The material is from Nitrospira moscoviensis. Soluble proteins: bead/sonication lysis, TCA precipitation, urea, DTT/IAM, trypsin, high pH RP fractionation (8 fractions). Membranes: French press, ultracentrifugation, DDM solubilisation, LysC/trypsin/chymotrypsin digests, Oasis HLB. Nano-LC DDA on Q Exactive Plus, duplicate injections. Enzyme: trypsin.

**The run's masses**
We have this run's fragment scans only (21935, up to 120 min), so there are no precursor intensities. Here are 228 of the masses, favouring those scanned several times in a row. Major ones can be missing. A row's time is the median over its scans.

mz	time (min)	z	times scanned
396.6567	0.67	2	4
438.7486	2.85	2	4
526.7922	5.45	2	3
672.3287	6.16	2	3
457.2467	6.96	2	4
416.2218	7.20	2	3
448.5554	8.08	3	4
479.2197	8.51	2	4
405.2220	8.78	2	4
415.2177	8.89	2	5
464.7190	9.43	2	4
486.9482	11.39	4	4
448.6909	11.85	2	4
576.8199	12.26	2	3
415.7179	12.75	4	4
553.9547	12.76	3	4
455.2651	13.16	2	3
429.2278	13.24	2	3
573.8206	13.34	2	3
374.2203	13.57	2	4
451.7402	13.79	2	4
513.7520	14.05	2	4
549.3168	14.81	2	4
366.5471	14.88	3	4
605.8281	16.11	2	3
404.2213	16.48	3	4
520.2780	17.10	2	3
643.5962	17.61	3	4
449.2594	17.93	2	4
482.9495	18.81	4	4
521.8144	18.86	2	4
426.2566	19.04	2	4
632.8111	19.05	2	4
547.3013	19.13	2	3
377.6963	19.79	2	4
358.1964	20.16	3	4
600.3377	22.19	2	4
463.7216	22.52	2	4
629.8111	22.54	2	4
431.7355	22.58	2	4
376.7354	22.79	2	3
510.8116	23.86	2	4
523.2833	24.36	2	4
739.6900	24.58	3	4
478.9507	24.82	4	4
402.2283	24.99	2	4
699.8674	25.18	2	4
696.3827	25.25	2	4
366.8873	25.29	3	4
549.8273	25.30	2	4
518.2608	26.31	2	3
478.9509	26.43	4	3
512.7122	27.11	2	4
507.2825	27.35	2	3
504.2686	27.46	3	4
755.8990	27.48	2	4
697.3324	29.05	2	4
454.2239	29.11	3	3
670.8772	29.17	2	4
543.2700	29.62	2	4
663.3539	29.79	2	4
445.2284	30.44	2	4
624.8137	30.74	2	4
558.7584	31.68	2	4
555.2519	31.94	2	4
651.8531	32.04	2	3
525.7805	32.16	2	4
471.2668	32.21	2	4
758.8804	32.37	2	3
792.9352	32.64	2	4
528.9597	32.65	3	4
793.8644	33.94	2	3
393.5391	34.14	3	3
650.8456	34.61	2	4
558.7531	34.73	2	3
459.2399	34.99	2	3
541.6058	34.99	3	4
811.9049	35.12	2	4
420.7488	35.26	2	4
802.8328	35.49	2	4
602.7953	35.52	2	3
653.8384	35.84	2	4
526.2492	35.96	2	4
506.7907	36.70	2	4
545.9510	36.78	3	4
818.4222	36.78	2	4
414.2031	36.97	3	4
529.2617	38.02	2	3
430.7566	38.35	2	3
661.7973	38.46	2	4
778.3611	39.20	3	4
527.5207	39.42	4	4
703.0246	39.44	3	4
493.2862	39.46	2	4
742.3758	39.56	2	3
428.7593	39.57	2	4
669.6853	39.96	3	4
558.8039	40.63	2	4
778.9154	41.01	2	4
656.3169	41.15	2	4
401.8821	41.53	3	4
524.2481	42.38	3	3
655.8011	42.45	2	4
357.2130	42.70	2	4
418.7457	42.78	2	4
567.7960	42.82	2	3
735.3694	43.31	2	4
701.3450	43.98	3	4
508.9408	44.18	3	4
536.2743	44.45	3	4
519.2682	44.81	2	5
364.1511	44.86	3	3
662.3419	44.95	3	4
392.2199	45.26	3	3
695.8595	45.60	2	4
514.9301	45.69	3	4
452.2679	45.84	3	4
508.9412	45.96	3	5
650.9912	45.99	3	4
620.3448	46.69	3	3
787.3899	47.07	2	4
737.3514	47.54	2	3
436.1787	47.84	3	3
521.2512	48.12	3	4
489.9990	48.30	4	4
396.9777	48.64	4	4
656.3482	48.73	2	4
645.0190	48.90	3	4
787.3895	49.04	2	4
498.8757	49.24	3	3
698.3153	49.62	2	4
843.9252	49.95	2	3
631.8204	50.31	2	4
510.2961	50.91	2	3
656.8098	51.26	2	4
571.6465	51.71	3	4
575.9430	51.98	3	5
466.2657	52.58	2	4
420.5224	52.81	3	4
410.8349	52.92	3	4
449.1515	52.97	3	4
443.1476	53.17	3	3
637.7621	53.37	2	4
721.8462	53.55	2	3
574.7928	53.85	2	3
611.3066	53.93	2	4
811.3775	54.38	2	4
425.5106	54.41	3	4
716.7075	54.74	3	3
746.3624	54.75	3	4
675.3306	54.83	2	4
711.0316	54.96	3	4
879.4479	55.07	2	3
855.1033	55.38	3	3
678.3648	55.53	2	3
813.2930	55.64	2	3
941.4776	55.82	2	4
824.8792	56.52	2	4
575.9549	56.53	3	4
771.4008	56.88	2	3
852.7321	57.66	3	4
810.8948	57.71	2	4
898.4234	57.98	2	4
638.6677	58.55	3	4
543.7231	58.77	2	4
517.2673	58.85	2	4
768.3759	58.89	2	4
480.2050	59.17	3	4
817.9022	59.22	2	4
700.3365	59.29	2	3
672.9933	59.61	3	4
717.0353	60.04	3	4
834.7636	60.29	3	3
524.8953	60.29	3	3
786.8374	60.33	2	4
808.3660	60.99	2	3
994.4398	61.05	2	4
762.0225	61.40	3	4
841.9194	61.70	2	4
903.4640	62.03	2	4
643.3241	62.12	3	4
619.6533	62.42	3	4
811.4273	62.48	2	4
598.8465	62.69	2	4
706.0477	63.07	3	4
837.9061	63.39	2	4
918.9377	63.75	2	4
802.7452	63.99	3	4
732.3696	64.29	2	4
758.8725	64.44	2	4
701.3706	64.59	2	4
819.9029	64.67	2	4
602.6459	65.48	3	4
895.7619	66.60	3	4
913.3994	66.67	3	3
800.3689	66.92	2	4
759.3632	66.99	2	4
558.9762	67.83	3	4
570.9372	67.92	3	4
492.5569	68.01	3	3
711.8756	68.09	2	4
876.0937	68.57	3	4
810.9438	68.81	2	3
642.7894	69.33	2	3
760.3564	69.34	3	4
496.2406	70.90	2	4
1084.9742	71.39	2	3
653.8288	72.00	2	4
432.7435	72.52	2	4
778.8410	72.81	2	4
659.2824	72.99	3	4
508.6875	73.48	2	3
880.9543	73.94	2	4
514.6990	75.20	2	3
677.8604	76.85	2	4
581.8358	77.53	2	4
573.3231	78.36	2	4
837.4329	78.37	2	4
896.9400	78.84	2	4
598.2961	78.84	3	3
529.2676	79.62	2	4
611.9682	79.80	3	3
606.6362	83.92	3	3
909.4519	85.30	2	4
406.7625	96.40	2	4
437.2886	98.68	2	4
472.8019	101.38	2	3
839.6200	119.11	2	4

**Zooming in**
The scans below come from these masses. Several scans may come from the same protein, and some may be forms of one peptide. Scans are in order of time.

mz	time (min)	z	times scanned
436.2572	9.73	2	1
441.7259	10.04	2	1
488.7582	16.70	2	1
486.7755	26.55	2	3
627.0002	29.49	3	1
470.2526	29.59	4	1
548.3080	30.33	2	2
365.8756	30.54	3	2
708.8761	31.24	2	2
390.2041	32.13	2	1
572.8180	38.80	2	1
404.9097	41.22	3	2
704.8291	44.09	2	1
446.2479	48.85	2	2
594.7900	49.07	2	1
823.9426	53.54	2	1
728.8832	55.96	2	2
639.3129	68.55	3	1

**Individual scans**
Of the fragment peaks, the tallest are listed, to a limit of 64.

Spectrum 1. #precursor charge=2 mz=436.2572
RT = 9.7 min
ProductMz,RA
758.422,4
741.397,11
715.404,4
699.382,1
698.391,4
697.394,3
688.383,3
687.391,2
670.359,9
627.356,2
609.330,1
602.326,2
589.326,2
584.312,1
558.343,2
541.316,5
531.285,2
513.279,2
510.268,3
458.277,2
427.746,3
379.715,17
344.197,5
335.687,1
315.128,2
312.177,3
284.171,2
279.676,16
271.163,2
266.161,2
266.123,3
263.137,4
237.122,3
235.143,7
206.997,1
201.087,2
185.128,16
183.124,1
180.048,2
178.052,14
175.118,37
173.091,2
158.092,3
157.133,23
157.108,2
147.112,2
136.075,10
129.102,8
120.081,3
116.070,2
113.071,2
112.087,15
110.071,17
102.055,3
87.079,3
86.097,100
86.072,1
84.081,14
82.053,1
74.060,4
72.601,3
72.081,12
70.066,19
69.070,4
What each peak is: 175.118: y1 | 558.343: y4 | 279.676: y4^2 | 687.391: y5 | 344.197: y5^2 | 758.422: y6 | 379.715: y6^2 | 185.128: b2 | 697.394: b6 | 157.108: y1-H2O | 158.092: y1-NH3 | 541.316: y4-NH3 | 271.163: y4-NH3^2 | 670.359: y5-NH3 | 335.687: y5-NH3^2 | 741.397: y6-NH3 | 157.133: a2 | 427.746: p-NH3^2 | 173.091: internal-AE-CO | 201.087: internal-AE | 315.128: internal-AEN | 513.279: internal-ENLR | 86.097: L/I immonium | 102.055: E immonium | 112.087: R-NH3 immonium
Candidate peptides: {"IAENLRR": "85%"}

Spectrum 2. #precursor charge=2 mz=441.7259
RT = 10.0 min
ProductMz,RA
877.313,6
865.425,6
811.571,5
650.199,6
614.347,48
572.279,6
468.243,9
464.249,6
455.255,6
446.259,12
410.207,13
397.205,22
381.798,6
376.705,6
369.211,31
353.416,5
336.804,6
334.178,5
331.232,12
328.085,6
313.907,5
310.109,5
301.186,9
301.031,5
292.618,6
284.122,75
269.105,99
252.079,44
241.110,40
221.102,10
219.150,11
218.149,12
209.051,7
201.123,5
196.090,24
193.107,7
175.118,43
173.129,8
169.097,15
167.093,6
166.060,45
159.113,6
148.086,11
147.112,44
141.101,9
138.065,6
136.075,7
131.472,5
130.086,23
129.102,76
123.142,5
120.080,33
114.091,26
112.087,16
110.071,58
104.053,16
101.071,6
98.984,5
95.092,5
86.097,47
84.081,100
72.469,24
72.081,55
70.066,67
What each peak is: 147.112: y1 | 218.149: y2 | 331.232: y3 | 446.259: y4 | 614.347: y6 | 269.105: b2 | 129.102: y1-H2O | 130.086: y1-NH3 | 201.123: y2-NH3 | 241.110: a2 | 284.122: internal-PAD | 397.205: internal-PADI | 468.243: internal-PADIA | 70.066: P immonium | 84.081: K-NH3 immonium | 86.097: L/I immonium | 104.053: M immonium | 110.071: H immonium
Candidate peptides: {"MHPADIAK": "99%"}

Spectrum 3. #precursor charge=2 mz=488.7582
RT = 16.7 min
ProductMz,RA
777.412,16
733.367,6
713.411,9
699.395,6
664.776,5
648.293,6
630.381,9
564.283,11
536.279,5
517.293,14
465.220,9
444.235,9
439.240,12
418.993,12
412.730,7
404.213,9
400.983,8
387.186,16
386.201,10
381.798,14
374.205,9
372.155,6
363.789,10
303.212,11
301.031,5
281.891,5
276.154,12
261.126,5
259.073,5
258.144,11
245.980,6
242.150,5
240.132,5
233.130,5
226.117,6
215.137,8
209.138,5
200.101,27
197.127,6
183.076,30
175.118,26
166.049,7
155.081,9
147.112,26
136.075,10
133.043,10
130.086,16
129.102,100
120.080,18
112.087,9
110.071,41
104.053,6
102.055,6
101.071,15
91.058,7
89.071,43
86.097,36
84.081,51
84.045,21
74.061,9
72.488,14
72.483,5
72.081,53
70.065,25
What each peak is: 147.112: y1 | 276.154: y2 | 404.213: y3 | 517.293: y4 | 630.381: y5 | 777.412: y6 | 200.101: b2 | 129.102: y1-H2O | 130.086: y1-NH3 | 258.144: y2-H2O | 386.201: y3-H2O | 387.186: y3-NH3 | 713.411: y6-CH4SO | 444.235: y7-H2O^2 | 183.076: b2-NH3 | 84.045: E-H2O immonium | 84.081: K-NH3 immonium | 86.097: L/I immonium | 101.071: Q immonium | 102.055: E immonium | 104.053: M immonium
Candidate peptides: {"AQM(+15.99)LLQEK": "99%"}

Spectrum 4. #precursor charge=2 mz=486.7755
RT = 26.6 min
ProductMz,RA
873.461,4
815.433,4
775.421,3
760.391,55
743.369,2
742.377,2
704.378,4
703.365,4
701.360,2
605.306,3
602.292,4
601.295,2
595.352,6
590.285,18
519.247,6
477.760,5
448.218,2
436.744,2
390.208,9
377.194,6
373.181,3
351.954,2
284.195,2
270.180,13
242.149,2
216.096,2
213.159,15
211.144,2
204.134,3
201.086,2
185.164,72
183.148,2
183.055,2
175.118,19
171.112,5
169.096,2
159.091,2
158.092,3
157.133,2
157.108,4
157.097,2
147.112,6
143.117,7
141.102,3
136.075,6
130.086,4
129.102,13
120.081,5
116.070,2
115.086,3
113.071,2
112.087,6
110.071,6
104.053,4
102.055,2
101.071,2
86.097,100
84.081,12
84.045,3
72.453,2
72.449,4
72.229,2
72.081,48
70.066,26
What each peak is: 175.118: y1 | 390.208: y3 | 519.247: y4 | 590.285: y5 | 703.365: y6 | 760.391: y7 | 213.159: b2 | 270.180: b3 | 157.108: y1-H2O | 158.092: y1-NH3 | 373.181: y3-NH3 | 742.377: y7-H2O | 743.369: y7-NH3 | 185.164: a2 | 143.117: internal-IG-CO | 171.112: internal-IG | 201.086: internal-AE | 216.096: internal-SQ | 242.149: internal-GLA | 284.195: internal-IGL | 72.081: V immonium | 84.045: E-H2O immonium | 86.097: L/I immonium | 101.071: Q immonium | 102.055: E immonium | 112.087: R-NH3 immonium
Candidate peptides: {"VIGLAESQR": "99%"}

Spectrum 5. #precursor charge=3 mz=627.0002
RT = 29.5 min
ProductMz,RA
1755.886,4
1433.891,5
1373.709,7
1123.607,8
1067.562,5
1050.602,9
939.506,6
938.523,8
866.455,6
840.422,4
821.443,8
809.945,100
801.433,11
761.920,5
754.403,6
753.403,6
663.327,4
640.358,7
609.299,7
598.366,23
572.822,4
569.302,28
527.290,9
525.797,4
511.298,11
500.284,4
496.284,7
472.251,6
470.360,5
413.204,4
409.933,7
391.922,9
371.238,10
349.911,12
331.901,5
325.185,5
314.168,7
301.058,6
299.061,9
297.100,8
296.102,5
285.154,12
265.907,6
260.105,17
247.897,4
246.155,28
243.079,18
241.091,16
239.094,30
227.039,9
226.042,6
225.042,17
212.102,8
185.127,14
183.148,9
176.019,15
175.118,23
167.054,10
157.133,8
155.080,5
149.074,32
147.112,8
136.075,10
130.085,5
What each peak is: 175.118: y1 | 246.155: y2 | 472.251: y4 | 569.302: y5 | 285.154: y5^2 | 1123.607: y10 | 640.358: y11^2 | 809.945: y14^2 | 260.105: b2 | 801.433: y14-NH3^2 | 243.079: b2-NH3 | 496.284: internal-PIER
Candidate peptides: {"MQPIERPVETKPPEAR at M+1": "90%"}

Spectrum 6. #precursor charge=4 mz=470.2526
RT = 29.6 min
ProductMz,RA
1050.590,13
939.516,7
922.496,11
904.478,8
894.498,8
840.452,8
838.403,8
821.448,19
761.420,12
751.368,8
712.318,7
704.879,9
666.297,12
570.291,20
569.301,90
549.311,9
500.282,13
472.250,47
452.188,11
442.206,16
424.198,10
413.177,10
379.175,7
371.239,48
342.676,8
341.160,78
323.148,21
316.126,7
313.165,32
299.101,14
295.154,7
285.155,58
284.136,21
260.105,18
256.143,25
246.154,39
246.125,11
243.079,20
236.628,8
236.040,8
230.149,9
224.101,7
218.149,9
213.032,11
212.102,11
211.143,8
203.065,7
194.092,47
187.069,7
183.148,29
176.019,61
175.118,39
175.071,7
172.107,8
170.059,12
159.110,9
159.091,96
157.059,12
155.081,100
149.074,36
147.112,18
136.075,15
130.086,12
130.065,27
What each peak is: 175.118: y1 | 246.154: y2 | 472.250: y4 | 236.628: y4^2 | 569.301: y5 | 285.155: y5^2 | 704.879: y12^2 | 761.420: y13^2 | 260.105: b2 | 243.079: b2-NH3
Candidate peptides: {"MQPIERPVETKPPEAR": "90%"}

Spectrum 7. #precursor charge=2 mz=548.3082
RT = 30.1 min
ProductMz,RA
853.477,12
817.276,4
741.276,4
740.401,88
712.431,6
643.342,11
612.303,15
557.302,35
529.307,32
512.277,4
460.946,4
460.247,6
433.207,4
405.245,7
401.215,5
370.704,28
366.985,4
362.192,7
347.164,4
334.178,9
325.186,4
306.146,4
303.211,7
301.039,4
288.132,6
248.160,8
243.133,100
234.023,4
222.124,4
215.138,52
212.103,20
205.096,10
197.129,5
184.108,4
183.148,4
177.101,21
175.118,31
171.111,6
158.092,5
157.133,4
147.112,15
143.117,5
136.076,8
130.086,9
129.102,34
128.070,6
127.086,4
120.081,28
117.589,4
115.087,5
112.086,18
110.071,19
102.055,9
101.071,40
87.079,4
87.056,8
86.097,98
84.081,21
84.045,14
What each peak is: 147.112: y1 | 303.211: y2 | 529.307: y4 | 643.342: y5 | 740.401: y6 | 370.704: y6^2 | 853.477: y7 | 243.133: b2 | 129.102: y1-H2O | 130.086: y1-NH3 | 512.277: y4-NH3 | 362.192: y6-NH3^2 | 215.138: a2 | 184.108: internal-PN-CO | 212.103: internal-PN | 325.186: internal-LPN | 84.045: E-H2O immonium | 84.081: K-NH3 immonium | 86.097: L/I immonium | 87.056: N immonium | 102.055: E immonium | 112.086: R-NH3 immonium
Candidate peptides: {"LELPNPERK": "99%"}

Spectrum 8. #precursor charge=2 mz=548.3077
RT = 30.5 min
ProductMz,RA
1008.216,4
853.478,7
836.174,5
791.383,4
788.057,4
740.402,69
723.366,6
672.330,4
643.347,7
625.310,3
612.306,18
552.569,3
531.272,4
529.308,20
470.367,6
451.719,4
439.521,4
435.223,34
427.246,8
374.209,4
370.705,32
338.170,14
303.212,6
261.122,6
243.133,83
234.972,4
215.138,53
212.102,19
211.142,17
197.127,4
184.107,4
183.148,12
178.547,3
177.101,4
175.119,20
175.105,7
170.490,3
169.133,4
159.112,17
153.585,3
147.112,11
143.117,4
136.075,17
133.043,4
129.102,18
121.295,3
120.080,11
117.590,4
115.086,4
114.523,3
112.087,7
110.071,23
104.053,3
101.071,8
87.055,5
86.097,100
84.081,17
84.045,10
The same precursor as scan 7 and at about the same time. Recurring here: that scan's b2, y1, y2, y4, y5, y6, y6^2 and y7.
What each peak is: 147.112: y1 | 303.212: y2 | 529.308: y4 | 643.347: y5 | 740.402: y6 | 370.705: y6^2 | 853.478: y7 | 427.246: y7^2 | 243.133: b2 | 129.102: y1-H2O | 215.138: a2 | 183.148: internal-LP-CO | 184.107: internal-PN-CO | 211.142: internal-LP | 212.102: internal-PN | 84.045: E-H2O immonium | 84.081: K-NH3 immonium | 86.097: L/I immonium | 87.055: N immonium | 112.087: R-NH3 immonium
Candidate peptides: {"LELPNPERK": "99%"}

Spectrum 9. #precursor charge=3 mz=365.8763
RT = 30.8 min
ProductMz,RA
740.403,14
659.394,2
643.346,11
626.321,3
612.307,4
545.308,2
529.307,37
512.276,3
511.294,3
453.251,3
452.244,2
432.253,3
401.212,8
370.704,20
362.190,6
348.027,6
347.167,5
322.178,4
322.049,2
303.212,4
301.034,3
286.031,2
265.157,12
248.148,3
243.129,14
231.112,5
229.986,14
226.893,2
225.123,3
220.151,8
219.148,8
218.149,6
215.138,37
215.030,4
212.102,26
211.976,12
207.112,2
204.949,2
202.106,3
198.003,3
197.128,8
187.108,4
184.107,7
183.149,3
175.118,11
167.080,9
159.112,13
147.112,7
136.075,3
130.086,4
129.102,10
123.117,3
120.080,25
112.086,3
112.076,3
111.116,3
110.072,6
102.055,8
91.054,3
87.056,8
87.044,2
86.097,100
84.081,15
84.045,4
Same neutral mass as scan 7, in a different charge state. The peaks in common include that scan's b2, y1, y2, y4, y5, y6 and y6^2.
What each peak is: 147.112: y1 | 303.212: y2 | 432.253: y3 | 529.307: y4 | 265.157: y4^2 | 643.346: y5 | 322.178: y5^2 | 740.403: y6 | 370.704: y6^2 | 243.129: b2 | 129.102: y1-H2O | 130.086: y1-NH3 | 511.294: y4-H2O | 512.276: y4-NH3 | 626.321: y5-NH3 | 362.190: y6-NH3^2 | 225.123: b2-H2O | 215.138: a2 | 184.107: internal-PN-CO | 212.102: internal-PN | 84.045: E-H2O immonium | 84.081: K-NH3 immonium | 86.097: L/I immonium | 87.056: N immonium | 102.055: E immonium | 112.086: R-NH3 immonium
Candidate peptides: {"LELPNPERK": "99%"}

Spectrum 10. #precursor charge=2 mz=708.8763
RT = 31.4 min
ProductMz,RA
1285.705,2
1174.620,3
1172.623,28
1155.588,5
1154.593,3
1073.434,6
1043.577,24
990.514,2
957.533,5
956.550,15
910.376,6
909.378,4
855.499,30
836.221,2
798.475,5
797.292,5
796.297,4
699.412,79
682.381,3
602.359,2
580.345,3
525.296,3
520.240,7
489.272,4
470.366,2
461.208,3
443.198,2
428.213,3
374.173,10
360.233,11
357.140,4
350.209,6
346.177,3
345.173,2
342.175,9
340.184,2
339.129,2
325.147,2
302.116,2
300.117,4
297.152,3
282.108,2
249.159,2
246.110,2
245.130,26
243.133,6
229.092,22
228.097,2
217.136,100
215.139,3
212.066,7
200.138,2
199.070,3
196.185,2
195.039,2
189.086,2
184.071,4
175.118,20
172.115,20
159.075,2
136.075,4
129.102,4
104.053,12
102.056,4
What each peak is: 175.118: y1 | 360.233: y3 | 489.272: y4 | 602.359: y5 | 699.412: y6 | 350.209: y6^2 | 798.475: y7 | 855.499: y8 | 956.550: y9 | 1043.577: y10 | 1172.623: y11 | 1285.705: y12 | 245.130: b2 | 374.173: b3 | 461.208: b4 | 682.381: y6-NH3 | 1155.588: y11-NH3 | 443.198: b4-H2O | 217.136: a2 | 346.177: a3 | 159.075: internal-TG | 189.086: internal-ST | 215.139: internal-IE-CO | 243.133: internal-IE | 340.184: internal-PIE | 345.173: internal-STGV | 102.056: E immonium | 104.053: M immonium
Candidate peptides: {"MIESTGVPIEGKR": "99%"}

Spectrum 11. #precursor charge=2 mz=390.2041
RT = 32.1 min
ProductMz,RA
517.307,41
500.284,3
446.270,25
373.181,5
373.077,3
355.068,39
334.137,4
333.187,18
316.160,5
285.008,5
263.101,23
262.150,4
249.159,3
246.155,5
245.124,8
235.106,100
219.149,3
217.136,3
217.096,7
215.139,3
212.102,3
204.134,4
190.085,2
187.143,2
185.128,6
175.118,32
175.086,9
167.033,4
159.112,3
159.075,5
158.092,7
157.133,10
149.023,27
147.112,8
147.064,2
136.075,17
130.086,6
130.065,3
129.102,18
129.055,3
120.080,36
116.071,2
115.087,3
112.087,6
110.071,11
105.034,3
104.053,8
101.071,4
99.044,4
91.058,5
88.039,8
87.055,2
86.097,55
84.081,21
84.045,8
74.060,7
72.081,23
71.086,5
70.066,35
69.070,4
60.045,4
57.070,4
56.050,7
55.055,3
What each peak is: 175.118: y1 | 262.150: y2 | 333.187: y3 | 446.270: y4 | 517.307: y5 | 263.101: b2 | 334.137: b3 | 158.092: y1-NH3 | 245.124: y2-NH3 | 316.160: y3-NH3 | 500.284: y5-NH3 | 88.039: a1 | 235.106: a2 | 157.133: internal-AL-CO | 159.075: internal-AS | 185.128: internal-AL | 60.045: S immonium | 86.097: L/I immonium | 112.087: R-NH3 immonium | 120.080: F immonium
Candidate peptides: {"DFALASR": "98%"}

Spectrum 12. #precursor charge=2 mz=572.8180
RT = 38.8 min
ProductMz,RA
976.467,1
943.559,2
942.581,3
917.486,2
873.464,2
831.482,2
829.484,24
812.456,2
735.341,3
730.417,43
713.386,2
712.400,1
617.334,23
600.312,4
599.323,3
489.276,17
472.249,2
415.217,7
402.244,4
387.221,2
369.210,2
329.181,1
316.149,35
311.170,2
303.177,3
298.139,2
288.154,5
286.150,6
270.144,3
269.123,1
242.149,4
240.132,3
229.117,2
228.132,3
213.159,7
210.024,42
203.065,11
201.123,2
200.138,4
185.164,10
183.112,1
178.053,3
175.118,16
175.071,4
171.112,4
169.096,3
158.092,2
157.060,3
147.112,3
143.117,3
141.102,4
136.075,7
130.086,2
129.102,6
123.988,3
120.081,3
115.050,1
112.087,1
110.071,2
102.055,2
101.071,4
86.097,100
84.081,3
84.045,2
What each peak is: 175.118: y1 | 303.177: y2 | 402.244: y3 | 489.276: y4 | 617.334: y5 | 730.417: y6 | 829.484: y7 | 203.065: b2 | 316.149: b3 | 415.217: b4 | 158.092: y1-NH3 | 286.150: y2-NH3 | 472.249: y4-NH3 | 599.323: y5-H2O | 600.312: y5-NH3 | 712.400: y6-H2O | 713.386: y6-NH3 | 812.456: y7-NH3 | 298.139: b3-H2O | 175.071: a2 | 288.154: a3 | 387.221: a4 | 185.164: internal-IV-CO | 200.138: internal-VQ-CO | 201.123: internal-DI-CO | 213.159: internal-IV | 228.132: internal-VQ | 229.117: internal-DI | 242.149: internal-LQ | 311.170: internal-LQS-H2O | 329.181: internal-LQS | 84.045: Q-NH3 immonium | 86.097: L/I immonium | 101.071: Q immonium | 112.087: R-NH3 immonium
Candidate peptides: {"SDIVLQSVQR": "99%"}

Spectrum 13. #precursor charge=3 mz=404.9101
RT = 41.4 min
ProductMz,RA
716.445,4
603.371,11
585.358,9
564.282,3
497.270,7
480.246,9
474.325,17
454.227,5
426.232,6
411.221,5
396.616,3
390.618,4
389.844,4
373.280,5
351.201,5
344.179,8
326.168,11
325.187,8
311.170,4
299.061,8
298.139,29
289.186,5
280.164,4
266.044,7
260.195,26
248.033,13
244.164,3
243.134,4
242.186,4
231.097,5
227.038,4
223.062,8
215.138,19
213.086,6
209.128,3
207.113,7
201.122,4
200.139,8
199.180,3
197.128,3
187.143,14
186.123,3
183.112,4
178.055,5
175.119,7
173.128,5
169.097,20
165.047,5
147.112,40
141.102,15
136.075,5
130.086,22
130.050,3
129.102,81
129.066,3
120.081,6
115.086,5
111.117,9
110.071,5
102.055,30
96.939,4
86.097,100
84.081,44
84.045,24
What each peak is: 147.112: y1 | 260.195: y2 | 373.280: y3 | 187.143: y3^2 | 474.325: y4 | 603.371: y5 | 716.445: y6 | 200.139: b2 | 497.270: b5 | 129.102: y1-H2O | 130.086: y1-NH3 | 242.186: y2-H2O | 585.358: y5-H2O | 183.112: b2-NH3 | 280.164: b3-NH3 | 351.201: b4-NH3 | 480.246: b5-NH3 | 298.139: internal-PAE | 326.168: internal-LET-H2O | 344.179: internal-LET | 411.221: internal-PAEL | 426.232: internal-KPAE | 84.045: E-H2O immonium | 84.081: K-NH3 immonium | 86.097: L/I immonium | 102.055: E immonium
Candidate peptides: {"AKPAELETLIK": "99%"}

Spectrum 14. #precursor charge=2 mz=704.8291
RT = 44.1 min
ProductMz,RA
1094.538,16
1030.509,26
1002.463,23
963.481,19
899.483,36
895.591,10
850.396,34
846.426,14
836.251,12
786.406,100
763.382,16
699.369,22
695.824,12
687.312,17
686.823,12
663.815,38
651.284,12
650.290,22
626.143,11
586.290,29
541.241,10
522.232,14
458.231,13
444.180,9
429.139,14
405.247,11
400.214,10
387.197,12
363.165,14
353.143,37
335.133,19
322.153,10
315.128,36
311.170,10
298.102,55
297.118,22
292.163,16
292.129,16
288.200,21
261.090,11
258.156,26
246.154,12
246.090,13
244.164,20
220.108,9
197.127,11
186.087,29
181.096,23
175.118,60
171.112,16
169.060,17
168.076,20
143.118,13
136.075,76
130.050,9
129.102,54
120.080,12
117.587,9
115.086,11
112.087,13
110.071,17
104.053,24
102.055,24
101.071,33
What each peak is: 175.118: y1 | 322.153: y2 | 522.232: y4 | 650.290: y5 | 763.382: y6 | 850.396: y7 | 963.481: y8 | 1094.538: y9 | 186.087: b2 | 315.128: b3 | 258.156: y2-CH4SO | 387.197: y3-CH4SO | 458.231: y4-CH4SO | 586.290: y5-CH4SO | 786.406: y7-CH4SO | 168.076: b2-H2O | 169.060: b2-NH3 | 297.118: b3-H2O | 298.102: b3-NH3 | 429.139: b4-NH3 | 541.241: b5-H2O | 101.071: a1 | 695.824: p-H2O^2 | 102.055: E immonium | 104.053: M immonium | 112.087: R-NH3 immonium
Candidate peptides: {"QGEMLSLQAEM(+15.99)R": "99%"}

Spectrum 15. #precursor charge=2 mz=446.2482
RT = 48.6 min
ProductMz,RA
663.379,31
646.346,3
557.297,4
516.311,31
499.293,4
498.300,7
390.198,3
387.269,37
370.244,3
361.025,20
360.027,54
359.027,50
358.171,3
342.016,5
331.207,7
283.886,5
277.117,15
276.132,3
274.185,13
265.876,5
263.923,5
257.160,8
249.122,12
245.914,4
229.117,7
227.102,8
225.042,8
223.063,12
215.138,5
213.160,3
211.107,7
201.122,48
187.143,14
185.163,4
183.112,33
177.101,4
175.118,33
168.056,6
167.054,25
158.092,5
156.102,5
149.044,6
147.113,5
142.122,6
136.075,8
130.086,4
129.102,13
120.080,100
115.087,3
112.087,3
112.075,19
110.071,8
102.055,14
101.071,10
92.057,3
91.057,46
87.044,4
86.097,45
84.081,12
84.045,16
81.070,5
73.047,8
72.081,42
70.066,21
What each peak is: 175.118: y1 | 274.185: y2 | 387.269: y3 | 516.311: y4 | 663.379: y5 | 229.117: b2 | 158.092: y1-NH3 | 257.160: y2-NH3 | 370.244: y3-NH3 | 498.300: y4-H2O | 646.346: y5-NH3 | 211.107: b2-H2O | 358.171: b3-H2O | 102.055: a1 | 201.122: a2 | 185.163: internal-LV-CO | 213.160: internal-LV | 249.122: internal-FE-CO | 277.117: internal-FE | 390.198: internal-FEL | 72.081: V immonium | 84.045: E-H2O immonium | 86.097: L/I immonium | 112.087: R-NH3 immonium | 120.080: F immonium
Candidate peptides: {"EVFELVR": "99%"}

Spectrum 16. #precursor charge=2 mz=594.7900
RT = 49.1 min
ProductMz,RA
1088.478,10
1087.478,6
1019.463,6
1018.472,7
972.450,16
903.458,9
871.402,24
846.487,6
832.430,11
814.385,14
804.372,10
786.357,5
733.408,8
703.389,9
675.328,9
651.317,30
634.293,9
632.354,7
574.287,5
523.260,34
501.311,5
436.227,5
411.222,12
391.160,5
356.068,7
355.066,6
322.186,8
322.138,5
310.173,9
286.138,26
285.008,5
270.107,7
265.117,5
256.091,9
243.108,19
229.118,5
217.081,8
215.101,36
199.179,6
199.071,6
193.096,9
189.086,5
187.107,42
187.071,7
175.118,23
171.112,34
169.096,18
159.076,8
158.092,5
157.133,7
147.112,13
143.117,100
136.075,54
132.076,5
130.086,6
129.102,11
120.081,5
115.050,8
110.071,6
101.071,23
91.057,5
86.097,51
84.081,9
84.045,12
What each peak is: 147.112: y1 | 310.173: y2 | 411.222: y3 | 574.287: y4 | 675.328: y5 | 804.372: y6 | 1018.472: y8 | 171.112: b2 | 286.138: b3 | 129.102: y1-H2O | 130.086: y1-NH3 | 786.357: y6-H2O | 143.117: a2 | 84.045: E-H2O immonium | 84.081: K-NH3 immonium | 86.097: L/I immonium | 136.075: Y immonium
Candidate peptides: {"GLDVETYTYK": "99%"}

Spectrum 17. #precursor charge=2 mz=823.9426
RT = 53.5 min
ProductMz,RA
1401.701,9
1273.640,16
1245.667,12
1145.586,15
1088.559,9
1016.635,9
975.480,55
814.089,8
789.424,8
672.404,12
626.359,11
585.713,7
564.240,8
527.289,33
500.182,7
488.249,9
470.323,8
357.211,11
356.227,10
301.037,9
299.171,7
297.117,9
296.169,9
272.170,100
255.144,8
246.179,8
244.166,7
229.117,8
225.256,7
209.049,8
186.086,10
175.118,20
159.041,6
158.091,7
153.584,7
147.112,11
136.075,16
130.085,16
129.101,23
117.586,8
What each peak is: 147.112: y1 | 246.179: y2 | 672.404: y6 | 527.289: b5 | 626.359: b6 | 789.424: b7 | 975.480: b9 | 488.249: b9^2 | 1088.559: b10 | 1145.586: b11 | 1273.640: b12 | 1401.701: b13 | 129.101: y1-H2O | 130.085: y1-NH3 | 356.227: y3-H2O | 357.211: y3-NH3 | 296.169: b3-NH3 | 158.091: internal-GQ-CO | 186.086: internal-GQ | 229.117: internal-DL | 299.171: internal-LGQ | 136.075: Y immonium
Candidate peptides: {"GRVVDVYADLGQQVK": "99%"}

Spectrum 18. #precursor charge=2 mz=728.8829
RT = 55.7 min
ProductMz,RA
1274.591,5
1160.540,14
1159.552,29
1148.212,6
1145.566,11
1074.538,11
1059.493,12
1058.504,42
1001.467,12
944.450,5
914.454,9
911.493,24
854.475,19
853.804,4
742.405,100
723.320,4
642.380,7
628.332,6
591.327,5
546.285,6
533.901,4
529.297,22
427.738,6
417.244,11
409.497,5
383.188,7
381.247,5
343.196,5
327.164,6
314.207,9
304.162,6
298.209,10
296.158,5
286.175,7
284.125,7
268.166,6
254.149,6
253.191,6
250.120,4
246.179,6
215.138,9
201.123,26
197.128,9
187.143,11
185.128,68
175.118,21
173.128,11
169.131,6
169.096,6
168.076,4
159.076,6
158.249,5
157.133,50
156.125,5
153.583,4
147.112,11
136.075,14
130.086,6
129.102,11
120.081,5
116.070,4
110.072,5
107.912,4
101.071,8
What each peak is: 175.118: y1 | 304.162: y2 | 417.244: y3 | 546.285: y4 | 742.405: y6 | 914.454: y8 | 1058.504: y10 | 1159.552: y11 | 185.128: b2 | 298.209: b3 | 628.332: y5-NH3 | 381.247: b4-H2O | 157.133: a2 | 159.076: internal-TG | 169.131: internal-PV-CO | 187.143: internal-LT-CO | 197.128: internal-PV | 215.138: internal-LT | 268.166: internal-ALT-H2O | 286.175: internal-ALT | 343.196: internal-ALTG
Candidate peptides: {"LALTGSGDPVEIER": "99%"}

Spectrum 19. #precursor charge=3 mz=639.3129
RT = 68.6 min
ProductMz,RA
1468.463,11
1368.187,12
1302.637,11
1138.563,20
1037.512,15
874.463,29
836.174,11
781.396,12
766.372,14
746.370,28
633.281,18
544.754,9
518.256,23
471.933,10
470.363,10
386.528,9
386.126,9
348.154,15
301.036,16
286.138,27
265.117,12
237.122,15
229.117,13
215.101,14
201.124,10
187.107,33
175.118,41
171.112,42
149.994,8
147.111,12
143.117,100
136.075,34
Compared with scan 16, this peptide measures about 727.35 Da heavier. Shared peaks include that scan's b2 and b3. Shifted by that mass: that scan's y1 to 874.463 (y7 here), y2 to 1037.512 (y8 here), y3 to 1138.563 (y9 here).
What each peak is: 175.118: y1 | 518.256: y4 | 633.281: y5 | 746.370: y6 | 874.463: y7 | 1037.512: y8 | 1138.563: y9 | 766.372: y12^2 | 171.112: b2 | 286.138: b3 | 143.117: a2 | 187.107: internal-DV-CO | 201.124: internal-LD-CO | 215.101: internal-DV | 229.117: internal-LD | 237.122: internal-TY-CO | 265.117: internal-TY | 136.075: Y immonium
Candidate peptides: {"GLDVETYTYKLDEVDR": "99%"}

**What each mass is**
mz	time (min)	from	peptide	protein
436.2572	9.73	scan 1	IAENLRR	nth
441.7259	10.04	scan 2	MHPADIAK	mgtE
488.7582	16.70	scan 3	AQM(+15.99)LLQEK	Putative Heavy metal efflux system, membrane fusion protein (A0A0K2GDK0)
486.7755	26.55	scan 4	VIGLAESQR	Putative Heavy metal efflux system, membrane fusion protein (A0A0K2GDK0)
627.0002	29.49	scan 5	MQPIERPVETKPPEAR at M+1	mgtE
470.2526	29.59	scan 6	MQPIERPVETKPPEAR	mgtE
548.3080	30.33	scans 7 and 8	LELPNPERK	Putative Heavy metal efflux system, membrane fusion protein (A0A0K2GDK0)
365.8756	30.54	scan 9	LELPNPERK	Putative Heavy metal efflux system, membrane fusion protein (A0A0K2GDK0)
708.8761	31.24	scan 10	MIESTGVPIEGKR	folD
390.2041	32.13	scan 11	DFALASR	Putative Helicase (C-terminal) (A0A0K2GCZ6)
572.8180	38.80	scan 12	SDIVLQSVQR	mgtE
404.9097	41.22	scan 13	AKPAELETLIK	nth
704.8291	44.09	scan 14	QGEMLSLQAEM(+15.99)R	Putative Heavy metal efflux system, membrane fusion protein (A0A0K2GDK0)
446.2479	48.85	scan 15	EVFELVR	mgtE
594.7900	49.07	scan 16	GLDVETYTYK	Putative Mercuric reductase (A0A0K2G917)
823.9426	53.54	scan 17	GRVVDVYADLGQQVK	Putative Heavy metal efflux system, membrane fusion protein (A0A0K2GDK0)
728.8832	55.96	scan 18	LALTGSGDPVEIER	nth
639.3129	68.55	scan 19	GLDVETYTYKLDEVDR	Putative Mercuric reductase (A0A0K2G917)

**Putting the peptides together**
- Scans 1, 13 and 18: 3 peptides of Endonuclease III (nth, A0A0K2GC23). These scans cover residues 19-25, 77-87 and 158-171 of its 221 residues.
- Scans 2, 5, 6, 12 and 15: 4 peptides of Magnesium transporter MgtE (mgtE, A0A0K2GGS2). These scans cover residues 1-16, 40-49, 66-73 and 86-92 of its 486 residues.
- Scans 3, 4, 7, 8, 9, 14 and 17: 5 peptides of Putative Heavy metal efflux system, membrane fusion protein (NITMOv2_2615, A0A0K2GDK0). These scans cover residues 136-150, 187-203, 205-216 and 345-353 of its 442 residues.
- Scans 16 and 19: 2 peptides of Putative Mercuric reductase (NITMOv2_1011, A0A0K2G917). These scans cover residues 407-422 of its 517 residues.